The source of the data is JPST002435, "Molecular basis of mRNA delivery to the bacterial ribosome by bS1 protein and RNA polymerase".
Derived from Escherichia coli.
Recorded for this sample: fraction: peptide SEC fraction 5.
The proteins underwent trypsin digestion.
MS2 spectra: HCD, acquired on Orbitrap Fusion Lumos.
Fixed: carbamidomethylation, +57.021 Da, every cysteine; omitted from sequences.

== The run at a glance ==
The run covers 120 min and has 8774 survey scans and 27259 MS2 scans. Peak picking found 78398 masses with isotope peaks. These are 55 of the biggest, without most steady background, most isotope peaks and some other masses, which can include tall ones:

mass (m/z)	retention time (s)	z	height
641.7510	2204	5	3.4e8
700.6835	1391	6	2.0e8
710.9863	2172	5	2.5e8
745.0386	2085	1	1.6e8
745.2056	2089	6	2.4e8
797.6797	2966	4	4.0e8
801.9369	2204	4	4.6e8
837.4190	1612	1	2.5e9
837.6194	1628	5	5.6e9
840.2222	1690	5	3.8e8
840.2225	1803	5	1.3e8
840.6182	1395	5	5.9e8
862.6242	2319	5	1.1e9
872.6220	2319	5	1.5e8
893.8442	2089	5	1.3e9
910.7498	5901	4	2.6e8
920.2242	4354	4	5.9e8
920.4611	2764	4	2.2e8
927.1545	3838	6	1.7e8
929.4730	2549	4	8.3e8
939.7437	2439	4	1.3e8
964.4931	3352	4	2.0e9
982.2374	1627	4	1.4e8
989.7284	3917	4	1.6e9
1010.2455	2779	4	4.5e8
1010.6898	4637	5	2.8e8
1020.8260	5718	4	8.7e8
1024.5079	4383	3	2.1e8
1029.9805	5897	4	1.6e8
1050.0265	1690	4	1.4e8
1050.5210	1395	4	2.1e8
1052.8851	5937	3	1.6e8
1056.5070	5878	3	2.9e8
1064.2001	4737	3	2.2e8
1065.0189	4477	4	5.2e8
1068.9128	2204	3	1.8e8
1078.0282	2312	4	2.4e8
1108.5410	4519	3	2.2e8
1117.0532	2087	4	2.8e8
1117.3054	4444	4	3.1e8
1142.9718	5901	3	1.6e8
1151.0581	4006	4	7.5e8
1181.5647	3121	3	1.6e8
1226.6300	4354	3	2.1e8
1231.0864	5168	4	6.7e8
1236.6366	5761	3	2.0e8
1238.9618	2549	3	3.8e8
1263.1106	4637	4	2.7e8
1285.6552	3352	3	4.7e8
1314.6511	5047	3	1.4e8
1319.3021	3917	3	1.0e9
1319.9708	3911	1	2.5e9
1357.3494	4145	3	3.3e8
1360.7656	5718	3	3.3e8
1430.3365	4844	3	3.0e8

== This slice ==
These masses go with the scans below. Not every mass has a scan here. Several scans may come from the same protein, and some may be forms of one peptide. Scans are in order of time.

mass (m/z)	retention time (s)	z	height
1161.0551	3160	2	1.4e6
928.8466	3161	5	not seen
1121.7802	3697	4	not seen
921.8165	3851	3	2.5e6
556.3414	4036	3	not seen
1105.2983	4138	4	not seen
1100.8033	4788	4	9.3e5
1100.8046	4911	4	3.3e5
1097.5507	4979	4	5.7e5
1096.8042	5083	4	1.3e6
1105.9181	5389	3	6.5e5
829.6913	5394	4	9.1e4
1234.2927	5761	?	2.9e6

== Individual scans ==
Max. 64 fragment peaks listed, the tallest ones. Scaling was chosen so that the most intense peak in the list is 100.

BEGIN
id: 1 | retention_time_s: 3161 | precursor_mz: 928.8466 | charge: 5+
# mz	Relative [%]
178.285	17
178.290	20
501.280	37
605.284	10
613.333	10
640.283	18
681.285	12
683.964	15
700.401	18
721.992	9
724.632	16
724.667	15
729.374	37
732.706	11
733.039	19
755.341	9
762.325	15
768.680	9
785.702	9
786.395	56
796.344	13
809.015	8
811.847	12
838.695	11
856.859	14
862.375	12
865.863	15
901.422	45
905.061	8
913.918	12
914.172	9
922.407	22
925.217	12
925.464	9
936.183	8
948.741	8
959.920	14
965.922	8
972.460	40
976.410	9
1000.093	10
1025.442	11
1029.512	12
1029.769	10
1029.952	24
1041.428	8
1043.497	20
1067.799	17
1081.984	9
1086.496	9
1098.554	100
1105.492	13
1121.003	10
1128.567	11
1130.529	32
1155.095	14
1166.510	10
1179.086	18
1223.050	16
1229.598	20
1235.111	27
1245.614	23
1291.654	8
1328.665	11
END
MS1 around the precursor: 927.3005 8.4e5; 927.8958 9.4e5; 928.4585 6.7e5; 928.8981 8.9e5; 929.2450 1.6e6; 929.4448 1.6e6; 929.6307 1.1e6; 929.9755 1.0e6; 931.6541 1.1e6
Candidates, best first:
1. RIQSGGCAIHCQDCSISQLCIPFTLNEHELDQLDNIIER | 60%
Peak labels:
y18++ 1098.554
y20++ 1235.111
b18++ 1029.952
b16++ 922.407
y18+++ M+1 733.039
b21++ 1223.050
b15++ 865.863
b19+++ 724.667
y19++ 1155.095
b15-H2O++ 856.859
y18+++ 732.706
b20++ 1166.510
b9-H2O 925.464
b19++ 1086.496
b17++ 965.922
y21++ 1291.654

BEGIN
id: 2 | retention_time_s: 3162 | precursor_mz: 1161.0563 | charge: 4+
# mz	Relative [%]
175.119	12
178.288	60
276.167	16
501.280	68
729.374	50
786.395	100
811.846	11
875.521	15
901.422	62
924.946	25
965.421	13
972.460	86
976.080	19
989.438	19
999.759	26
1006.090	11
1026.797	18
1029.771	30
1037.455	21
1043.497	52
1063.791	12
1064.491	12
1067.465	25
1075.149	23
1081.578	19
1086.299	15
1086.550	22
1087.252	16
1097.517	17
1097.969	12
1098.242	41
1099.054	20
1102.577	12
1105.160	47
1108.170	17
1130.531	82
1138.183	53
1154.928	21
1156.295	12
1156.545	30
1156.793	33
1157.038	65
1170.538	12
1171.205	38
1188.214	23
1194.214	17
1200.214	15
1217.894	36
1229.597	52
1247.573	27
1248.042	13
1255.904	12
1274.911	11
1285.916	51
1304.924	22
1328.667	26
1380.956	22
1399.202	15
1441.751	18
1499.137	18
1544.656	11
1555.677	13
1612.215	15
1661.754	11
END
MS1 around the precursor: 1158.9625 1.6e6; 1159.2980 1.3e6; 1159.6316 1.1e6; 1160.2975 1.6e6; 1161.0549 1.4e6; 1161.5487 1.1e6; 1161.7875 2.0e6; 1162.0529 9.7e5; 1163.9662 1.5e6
Candidates, best first: unknown

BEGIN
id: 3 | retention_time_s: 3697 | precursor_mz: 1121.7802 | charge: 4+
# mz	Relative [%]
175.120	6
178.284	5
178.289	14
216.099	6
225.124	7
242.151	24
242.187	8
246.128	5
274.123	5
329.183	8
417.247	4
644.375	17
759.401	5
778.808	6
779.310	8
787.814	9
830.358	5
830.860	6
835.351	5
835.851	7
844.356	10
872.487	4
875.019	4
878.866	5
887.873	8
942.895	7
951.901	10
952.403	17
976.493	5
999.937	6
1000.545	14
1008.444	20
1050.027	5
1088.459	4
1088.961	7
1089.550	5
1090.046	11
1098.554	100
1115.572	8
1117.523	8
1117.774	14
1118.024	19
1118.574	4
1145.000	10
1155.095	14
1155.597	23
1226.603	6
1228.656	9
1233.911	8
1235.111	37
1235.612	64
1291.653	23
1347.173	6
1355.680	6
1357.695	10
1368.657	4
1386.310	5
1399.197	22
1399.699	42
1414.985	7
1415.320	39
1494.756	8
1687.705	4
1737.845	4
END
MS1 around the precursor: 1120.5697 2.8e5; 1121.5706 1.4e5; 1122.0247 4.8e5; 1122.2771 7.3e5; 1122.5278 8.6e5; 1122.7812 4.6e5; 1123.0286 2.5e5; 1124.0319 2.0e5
Candidates, best first:
1. IQSGGCAIHCQDCSISQLCIPFTLNEHELDQLDNIIER | 99%
Peak labels:
y18++ 1098.554
y20++ M+1 1235.612
y23++ M+1 1399.699
y20++ 1235.111
b2 242.151
y21++ 1291.653
y19++ M+1 1155.597
y23++ 1399.197
b18++ 1008.444
parent-NH3++++ M+2 1118.024
y5 644.375
b17++ M+1 952.403
y19++ 1155.095
y8 1000.545
parent-NH3++++ M+1 1117.774
y18-NH3++ 1090.046
b17++ 951.901
b20++ 1145.000
b15++ 844.356
y11 1357.695
y10 1228.656
b14++ 787.814
b3 329.183
b14-H2O++ M+1 779.310
y9 1115.572
y12 1494.756
b16++ 887.873
parent-NH3++++ 1117.523
b2-NH3 225.124
y36+++ 1414.985
b17-H2O++ 942.895
b15-H2O++ M+1 835.851
b19++ M+1 1088.961
b14-H2O++ 778.808
y22++ 1355.680
y1 175.120
y22-NH3++ 1347.173
y20-NH3++ 1226.603
b18-NH3++ 999.937
int. QS 216.099
y16++ 976.493
b15-H2O++ 835.351
y17++ 1050.027
y6 759.401
b16-H2O++ 878.866
int. LC-CO 246.128
y18-H2O++ 1089.550
int. LC 274.123
b19++ 1088.459
b15 1687.705
y3 417.247
y14 1737.845
y7 872.487

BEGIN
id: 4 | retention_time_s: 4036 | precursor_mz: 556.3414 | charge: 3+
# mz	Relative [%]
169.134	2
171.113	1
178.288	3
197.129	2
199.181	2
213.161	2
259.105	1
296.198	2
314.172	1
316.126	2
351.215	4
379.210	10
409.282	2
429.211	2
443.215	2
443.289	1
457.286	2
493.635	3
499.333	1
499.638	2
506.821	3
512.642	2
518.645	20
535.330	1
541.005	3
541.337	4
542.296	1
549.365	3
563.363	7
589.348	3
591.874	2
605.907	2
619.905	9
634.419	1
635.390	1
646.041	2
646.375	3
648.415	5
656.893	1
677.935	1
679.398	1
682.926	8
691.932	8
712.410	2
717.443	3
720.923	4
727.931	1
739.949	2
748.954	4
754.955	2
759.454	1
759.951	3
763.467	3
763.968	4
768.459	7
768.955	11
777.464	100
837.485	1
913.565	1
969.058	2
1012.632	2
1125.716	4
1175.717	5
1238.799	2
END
Candidates, best first:
1. KQDIIFAILK(+14.02)QHAK | 25%
2. KQDIIFAILKQHAK(+14.02) | 5%
Peak labels (first sequence):
y11++ 648.415
y10++ 591.874
b11++ 656.893
y9++ 535.330

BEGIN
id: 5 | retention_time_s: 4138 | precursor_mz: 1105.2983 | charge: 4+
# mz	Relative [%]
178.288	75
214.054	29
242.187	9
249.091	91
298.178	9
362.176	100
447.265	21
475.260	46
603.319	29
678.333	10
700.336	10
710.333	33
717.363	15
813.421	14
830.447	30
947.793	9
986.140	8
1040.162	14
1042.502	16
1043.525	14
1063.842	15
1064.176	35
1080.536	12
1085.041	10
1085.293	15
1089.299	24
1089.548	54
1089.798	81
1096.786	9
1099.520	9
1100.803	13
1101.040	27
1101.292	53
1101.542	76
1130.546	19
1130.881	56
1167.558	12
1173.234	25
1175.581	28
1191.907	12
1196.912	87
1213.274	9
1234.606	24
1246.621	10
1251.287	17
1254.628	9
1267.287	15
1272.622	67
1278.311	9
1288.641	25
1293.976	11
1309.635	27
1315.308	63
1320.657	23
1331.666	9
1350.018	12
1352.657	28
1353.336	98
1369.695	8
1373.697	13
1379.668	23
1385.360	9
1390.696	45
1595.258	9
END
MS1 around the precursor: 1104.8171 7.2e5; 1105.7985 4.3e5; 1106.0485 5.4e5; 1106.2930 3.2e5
Candidates, best first:
1. TM(+15.99)LLQNIAQSIAYNHPDCVLM(+31.99)VLLIDERPEEVTEMQR | 20%
2. TM(+15.99)LLQNIAQSIAYNHPDCVLMVLLIDERPEEVTEM(+31.99)QR | 20%
Peak labels (first sequence):
b3 362.176
b2 249.091
y30+++ 1196.912
parent-CH4SO++++ M+2 1089.798
y27+++ 1101.542
y32+++ 1272.622
y33+++ 1315.308
y28+++ M+1 1130.881
parent-CH4SO++++ M+1 1089.548
parent-NH3++++ M+1 1101.292
b4 475.260
y35+++ 1390.696
y26+++ M+1 1064.176
b7 830.447
b5 603.319
y22++ 1352.657
parent-NH3++++ 1101.040
y29+++ 1173.234
parent-CH4SO++++ 1089.299
y31+++ 1234.606
a4 447.265
y28+++ 1130.546
b6 717.363
y26+++ 1063.842
b7-NH3 813.421
y25+++ 1040.162
parent-H2O++++ 1100.803
y20++ 1246.621
b6-NH3 700.336
y23+++ 947.793
y26++ 1595.258
b3-CH4SO 298.178

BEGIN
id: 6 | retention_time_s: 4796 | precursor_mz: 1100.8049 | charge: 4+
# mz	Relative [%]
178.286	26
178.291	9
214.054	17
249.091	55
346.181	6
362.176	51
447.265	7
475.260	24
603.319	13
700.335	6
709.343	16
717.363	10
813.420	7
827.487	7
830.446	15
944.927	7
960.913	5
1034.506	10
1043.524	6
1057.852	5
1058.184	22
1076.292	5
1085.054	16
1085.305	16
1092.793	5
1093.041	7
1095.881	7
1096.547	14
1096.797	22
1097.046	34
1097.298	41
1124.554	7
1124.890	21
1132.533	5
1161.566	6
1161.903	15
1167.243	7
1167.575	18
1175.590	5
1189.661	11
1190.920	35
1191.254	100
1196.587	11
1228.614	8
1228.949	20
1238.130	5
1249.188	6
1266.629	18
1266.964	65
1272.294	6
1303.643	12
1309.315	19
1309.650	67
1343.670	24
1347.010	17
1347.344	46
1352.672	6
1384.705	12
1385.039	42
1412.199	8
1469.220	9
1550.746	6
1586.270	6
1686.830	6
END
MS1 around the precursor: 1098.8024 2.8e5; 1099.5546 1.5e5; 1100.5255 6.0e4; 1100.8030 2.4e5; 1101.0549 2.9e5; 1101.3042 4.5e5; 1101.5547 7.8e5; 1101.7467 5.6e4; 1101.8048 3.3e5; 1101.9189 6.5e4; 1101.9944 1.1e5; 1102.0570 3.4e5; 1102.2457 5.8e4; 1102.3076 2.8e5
Candidates, best first:
1. TM(+15.99)LLQNIAQSIAYNHPDCVLMVLLIDERPEEVTE(+14.02)MQR | 10%
2. TM(+15.99)LLQNIAQSIAYNHPDCVLMVLLIDERPE(+14.02)EVTEMQR | 10%
3. TM(+15.99)LLQNIAQSIAYNHPDCVLMVLLIDERPEE(+14.02)VTEMQR | 10%
Peak labels (first sequence):
y30+++ M+1 1191.254
y33+++ M+1 1309.650
y32+++ M+1 1266.964
b2 249.091
b3 362.176
y34+++ M+1 1347.344
y35+++ M+1 1385.039
parent-NH3++++ M+3 1097.298
y30+++ 1190.920
parent-NH3++++ M+2 1097.046
y22++ 1343.670
b4 475.260
parent-NH3++++ M+1 1096.797
y28+++ M+1 1124.890
y31+++ M+1 1228.949
y33+++ 1309.315
y29+++ M+1 1167.575
y32+++ 1266.629
y34+++ 1347.010
y11++ 709.343
b7 830.446
parent-NH3++++ 1096.547
b5 603.319
y35+++ 1384.705
b6 717.363
y24++ 1469.220
y23++ 1412.199
y31+++ 1228.614
a4 447.265
y28+++ 1124.554
y29+++ 1167.243
b7-NH3 813.420
b6-NH3 700.335
y26++ 1586.270
y25++ 1550.746
y26+++ 1057.852
y9 1132.533

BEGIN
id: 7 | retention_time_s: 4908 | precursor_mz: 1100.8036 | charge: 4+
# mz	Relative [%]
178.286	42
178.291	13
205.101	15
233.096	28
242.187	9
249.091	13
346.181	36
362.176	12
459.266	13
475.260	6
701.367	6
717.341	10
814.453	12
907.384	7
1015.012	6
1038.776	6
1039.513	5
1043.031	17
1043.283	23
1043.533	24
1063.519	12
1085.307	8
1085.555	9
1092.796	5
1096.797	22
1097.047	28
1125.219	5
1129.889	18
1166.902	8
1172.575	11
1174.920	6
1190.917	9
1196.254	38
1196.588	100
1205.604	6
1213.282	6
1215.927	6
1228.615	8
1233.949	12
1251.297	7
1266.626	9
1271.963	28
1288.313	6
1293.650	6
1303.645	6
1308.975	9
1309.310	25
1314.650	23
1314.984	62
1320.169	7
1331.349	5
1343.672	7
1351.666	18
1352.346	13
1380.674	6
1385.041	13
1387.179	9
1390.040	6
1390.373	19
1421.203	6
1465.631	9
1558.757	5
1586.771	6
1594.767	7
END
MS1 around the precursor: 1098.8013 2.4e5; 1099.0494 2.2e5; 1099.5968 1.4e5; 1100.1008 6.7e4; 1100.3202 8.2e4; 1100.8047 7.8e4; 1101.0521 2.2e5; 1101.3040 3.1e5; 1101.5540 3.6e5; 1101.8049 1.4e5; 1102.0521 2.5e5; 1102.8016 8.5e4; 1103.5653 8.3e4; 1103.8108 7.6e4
Candidates, best first:
1. TMLLQNIAQSIAYNHPDCVLMVLLIDERPEE(+14.02)VTEM(+15.99)QR | 10%
2. TMLLQNIAQSIAYNHPDCVLMVLLIDERPEEVTE(+14.02)M(+15.99)QR | 10%
3. TMLLQNIAQSIAYNHPDCVLMVLLIDE(+14.02)RPEEVTEM(+15.99)QR | 10%
4. TMLLQNIAQSIAYNHPDCVLMVLLIDERPE(+14.02)EVTEM(+15.99)QR | 10%
Peak labels (first sequence):
y30+++ M+1 1196.588
y33+++ M+1 1314.984
y30+++ 1196.254
b3 346.181
b2 233.096
y32+++ 1271.963
y33+++ 1314.650
y35+++ M+1 1390.373
y22++ 1351.666
y28+++ 1129.889
a2 205.101
y34+++ 1352.346
b4 459.266
b7 814.453
y31+++ 1233.949
y29+++ 1172.575
y11++ 717.341
y35+++ 1390.040
b6 701.367
y25++ 1558.757
y25+++ 1039.513

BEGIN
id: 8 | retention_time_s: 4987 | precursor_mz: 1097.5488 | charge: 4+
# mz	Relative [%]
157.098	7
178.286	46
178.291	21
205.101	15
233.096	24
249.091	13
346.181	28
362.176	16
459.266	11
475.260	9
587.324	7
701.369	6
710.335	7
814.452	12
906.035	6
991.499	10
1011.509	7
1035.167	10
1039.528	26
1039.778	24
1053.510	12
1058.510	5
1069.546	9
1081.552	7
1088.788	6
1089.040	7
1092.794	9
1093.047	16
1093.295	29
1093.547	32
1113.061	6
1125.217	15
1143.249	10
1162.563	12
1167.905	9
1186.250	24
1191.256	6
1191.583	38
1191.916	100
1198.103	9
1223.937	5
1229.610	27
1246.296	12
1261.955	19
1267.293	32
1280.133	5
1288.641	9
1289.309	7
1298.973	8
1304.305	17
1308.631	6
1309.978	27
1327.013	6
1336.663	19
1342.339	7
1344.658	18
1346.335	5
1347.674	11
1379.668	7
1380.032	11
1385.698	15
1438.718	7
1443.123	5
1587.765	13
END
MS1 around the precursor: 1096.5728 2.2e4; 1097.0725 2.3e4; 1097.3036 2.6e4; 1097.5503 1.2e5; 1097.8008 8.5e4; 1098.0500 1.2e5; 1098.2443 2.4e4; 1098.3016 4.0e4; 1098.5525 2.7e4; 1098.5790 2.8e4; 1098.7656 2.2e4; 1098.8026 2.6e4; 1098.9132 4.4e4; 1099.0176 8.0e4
Candidates, best first:
1. TMLLQNIAQSIAYNHPDCVLMVLLIDERPEEVTEM(+15.99)QR with an M+1 precursor | 45%
2. TMLLQNIAQSIAYN(+0.98)HPDCVLMVLLIDERPEEVTEM(+15.99)QR | 35%
Peak labels (first sequence):
y30+++ M+1 1191.916
y30+++ 1191.583
y32+++ 1267.293
parent-NH3++++ M+2 1093.547
parent-NH3++++ M+1 1093.295
b3 346.181
y20-H2O++ 1229.610
y33+++ 1309.978
b2 233.096
y22++ 1344.658
parent-NH3++++ 1093.047
y28+++ 1125.217
a2 205.101
b7 814.452
b4 459.266
y34+++ 1347.674
y29+++ 1167.905
parent-H2O++++ 1092.794
b5 587.324
y11++ 710.335
b6 701.369
y26+++ 1058.510

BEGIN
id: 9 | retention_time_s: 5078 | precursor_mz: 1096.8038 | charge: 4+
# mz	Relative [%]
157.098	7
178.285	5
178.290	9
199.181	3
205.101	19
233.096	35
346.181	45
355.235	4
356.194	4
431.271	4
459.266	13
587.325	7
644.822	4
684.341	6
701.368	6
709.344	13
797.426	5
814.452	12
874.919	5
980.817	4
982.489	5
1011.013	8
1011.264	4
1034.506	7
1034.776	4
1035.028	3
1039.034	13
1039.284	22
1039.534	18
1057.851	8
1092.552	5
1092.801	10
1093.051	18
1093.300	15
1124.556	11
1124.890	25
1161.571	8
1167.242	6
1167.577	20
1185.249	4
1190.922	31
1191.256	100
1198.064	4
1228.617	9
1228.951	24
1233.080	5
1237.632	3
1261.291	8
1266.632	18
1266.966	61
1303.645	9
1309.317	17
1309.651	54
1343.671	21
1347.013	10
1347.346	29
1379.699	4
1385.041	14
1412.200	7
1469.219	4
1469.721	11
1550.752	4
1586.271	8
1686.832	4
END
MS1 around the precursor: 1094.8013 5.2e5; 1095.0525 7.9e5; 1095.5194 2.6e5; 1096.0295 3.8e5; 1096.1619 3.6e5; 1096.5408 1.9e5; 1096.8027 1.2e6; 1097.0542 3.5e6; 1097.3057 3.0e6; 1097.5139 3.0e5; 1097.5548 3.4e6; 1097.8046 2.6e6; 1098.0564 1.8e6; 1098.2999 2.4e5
Candidates, best first:
1. TMLLQNIAQSIAYNHPDCVLMVLLIDERPEEVTE(+14.02)MQR | 10%
2. TMLLQNIAQSIAYNHPDCVLMVLLIDERPE(+14.02)EVTEMQR | 10%
3. TMLLQNIAQSIAYNHPDCVLMVLLIDERPEE(+14.02)VTEMQR | 10%
4. TMLLQNIAQSIAYNHPDCVLMVLLIDER(+14.02)PEEVTEMQR | 5%
Peak labels (first sequence):
y30+++ M+1 1191.256
y32+++ M+1 1266.966
y33+++ M+1 1309.651
b3 346.181
b2 233.096
y30+++ 1190.922
y34+++ M+1 1347.346
y28+++ M+1 1124.890
y31+++ M+1 1228.951
y22++ 1343.671
y29+++ M+1 1167.577
a2 205.101
y32+++ 1266.632
parent-NH3++++ M+2 1093.051
y33+++ 1309.317
parent-NH3++++ M+3 1093.300
y11++ 709.344
b4 459.266
b7 814.452
y24++ M+1 1469.721
y28+++ 1124.556
y34+++ 1347.013
parent-NH3++++ M+1 1092.801
y31+++ 1228.617
y26++ 1586.271
y26+++ 1057.851
b5 587.325
y23++ 1412.200
b6-NH3 684.341
b6 701.368
y29+++ 1167.242
b7-NH3 797.426
parent-NH3++++ 1092.552
int. LLQ 355.235
y25++ 1550.752
y10++ 644.822
y24++ 1469.219
int. LQN 356.194
a4 431.271
y20++ 1237.632

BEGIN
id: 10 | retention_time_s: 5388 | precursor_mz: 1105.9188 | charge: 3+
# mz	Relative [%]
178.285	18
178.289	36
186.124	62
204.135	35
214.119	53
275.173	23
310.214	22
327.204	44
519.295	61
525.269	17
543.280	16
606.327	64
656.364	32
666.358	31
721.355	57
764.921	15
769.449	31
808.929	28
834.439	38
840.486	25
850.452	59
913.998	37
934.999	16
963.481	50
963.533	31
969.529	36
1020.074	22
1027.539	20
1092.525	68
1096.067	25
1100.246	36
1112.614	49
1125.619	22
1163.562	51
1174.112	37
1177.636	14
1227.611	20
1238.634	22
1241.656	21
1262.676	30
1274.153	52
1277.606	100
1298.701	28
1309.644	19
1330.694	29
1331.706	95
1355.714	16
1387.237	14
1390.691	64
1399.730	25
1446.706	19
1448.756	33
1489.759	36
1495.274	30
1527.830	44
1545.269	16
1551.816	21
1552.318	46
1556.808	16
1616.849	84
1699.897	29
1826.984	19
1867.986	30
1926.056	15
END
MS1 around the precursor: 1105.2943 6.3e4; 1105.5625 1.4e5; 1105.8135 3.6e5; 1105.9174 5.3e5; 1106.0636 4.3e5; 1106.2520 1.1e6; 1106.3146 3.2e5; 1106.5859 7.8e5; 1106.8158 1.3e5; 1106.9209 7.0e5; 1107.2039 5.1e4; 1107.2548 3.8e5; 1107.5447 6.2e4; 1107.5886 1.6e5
Candidates, best first:
1. NVISELLAEGVHWPAPIVINAEEIDSPFAGK | 99%
Peak labels:
y12 1277.606
b15 1616.849
y10 1092.525
y6 606.327
y13 1390.691
a2 186.124
y5 519.295
y16++ 850.452
y7 721.355
b2 214.119
y24++ 1274.153
y11 1163.562
y9 963.481
b21++ 1112.614
y29++ M+1 1552.318
b3 327.204
y8 834.439
b17++ 913.998
y22++ 1174.112
parent-NH3+++ 1100.246
b9 969.529
y14 1489.759
y2 204.135
b13 1448.756
b6 656.364
b18++ 963.533
b7 769.449
y28++ 1495.274
b12 1262.676
y18 1867.986
y16 1699.897
y25++ 1330.694
b15++ 808.929
y20++ 1096.067
b8 840.486
y3 275.173
b19++ 1020.074
b11 1125.619
int. PIV 310.214
y23++ 1238.634
y29++ 1551.816
b23++ 1241.656
y19++ 1027.539
b17 1826.984
b5-H2O 525.269
b5 543.280
b29++ 1556.808
b25++ 1355.714
b18 1926.056
y26++ 1387.237

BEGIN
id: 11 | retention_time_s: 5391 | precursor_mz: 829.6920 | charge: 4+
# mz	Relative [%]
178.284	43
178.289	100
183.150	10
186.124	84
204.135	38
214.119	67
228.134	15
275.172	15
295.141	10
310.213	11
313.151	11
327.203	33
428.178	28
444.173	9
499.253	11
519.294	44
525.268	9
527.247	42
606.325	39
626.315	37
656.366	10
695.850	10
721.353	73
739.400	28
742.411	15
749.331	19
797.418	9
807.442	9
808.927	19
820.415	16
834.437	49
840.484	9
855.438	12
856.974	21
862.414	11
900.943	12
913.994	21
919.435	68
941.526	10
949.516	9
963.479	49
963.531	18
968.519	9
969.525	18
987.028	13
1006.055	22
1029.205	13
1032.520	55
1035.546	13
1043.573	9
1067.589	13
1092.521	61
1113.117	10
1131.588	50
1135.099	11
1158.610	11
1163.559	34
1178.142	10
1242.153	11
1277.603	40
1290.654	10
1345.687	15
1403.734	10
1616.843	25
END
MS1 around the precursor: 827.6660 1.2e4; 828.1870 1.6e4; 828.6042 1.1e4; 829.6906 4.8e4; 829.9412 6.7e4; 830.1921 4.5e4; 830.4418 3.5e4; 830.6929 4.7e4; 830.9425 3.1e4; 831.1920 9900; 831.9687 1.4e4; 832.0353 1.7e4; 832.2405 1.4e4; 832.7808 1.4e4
The same neutral mass as scan 10, in a different charge state and at about the same time. The peaks in common include scan 10's y5, y6, y7, y8, y9, y10, y11 and y12.
Candidates, best first:
1. NVISELLAEGVHWPAPIVINAEEIDSPFAGK | 99%
Peak labels:
a2 186.124
y7 721.353
b2 214.119
y10 1092.521
y9 963.479
y8 834.437
y5 519.294
y12 1277.603
y6 606.325
y2 204.135
y11 1163.559
b3 327.203
b15 1616.843
b17++ 913.994
b15++ 808.927
b9 969.525
b18++ 963.531
int. IN 228.134
y3 275.172
int. PIV 310.213
b6 656.366
y13++ 695.850
a9 941.526
b8 840.484
int. NAEE 444.173
b5-H2O 525.268

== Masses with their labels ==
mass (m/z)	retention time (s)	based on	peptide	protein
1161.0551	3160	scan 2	unassigned	-
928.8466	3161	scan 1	RIQSGGCAIHCQDCSISQLCIPFTLNEHELDQLDNIIER (uncertain)	fnr, if the peptide is right
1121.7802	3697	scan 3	IQSGGCAIHCQDCSISQLCIPFTLNEHELDQLDNIIER	fnr
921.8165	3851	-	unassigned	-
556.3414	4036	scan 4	KQDIIFAILK(+14.02)QHAK (only a guess)	rho, if the peptide is right
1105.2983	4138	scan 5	TM(+15.99)LLQNIAQSIAYNHPDCVLM(+31.99)VLLIDERPEEVTEMQR (only a guess)	rho, if the peptide is right
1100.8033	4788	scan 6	TM(+15.99)LLQNIAQSIAYNHPDCVLMVLLIDERPEEVTE(+14.02)MQR (only a guess)	rho, if the peptide is right
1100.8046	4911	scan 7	TMLLQNIAQSIAYNHPDCVLMVLLIDERPEE(+14.02)VTEM(+15.99)QR (only a guess)	rho, if the peptide is right
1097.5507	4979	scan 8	TMLLQNIAQSIAYNHPDCVLMVLLIDERPEEVTEM(+15.99)QR with an M+1 precursor (only a guess)	rho, if the peptide is right
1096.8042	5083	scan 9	TMLLQNIAQSIAYNHPDCVLMVLLIDERPEEVTE(+14.02)MQR (only a guess)	rho, if the peptide is right
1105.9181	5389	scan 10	NVISELLAEGVHWPAPIVINAEEIDSPFAGK	ligA
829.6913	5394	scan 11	NVISELLAEGVHWPAPIVINAEEIDSPFAGK	ligA
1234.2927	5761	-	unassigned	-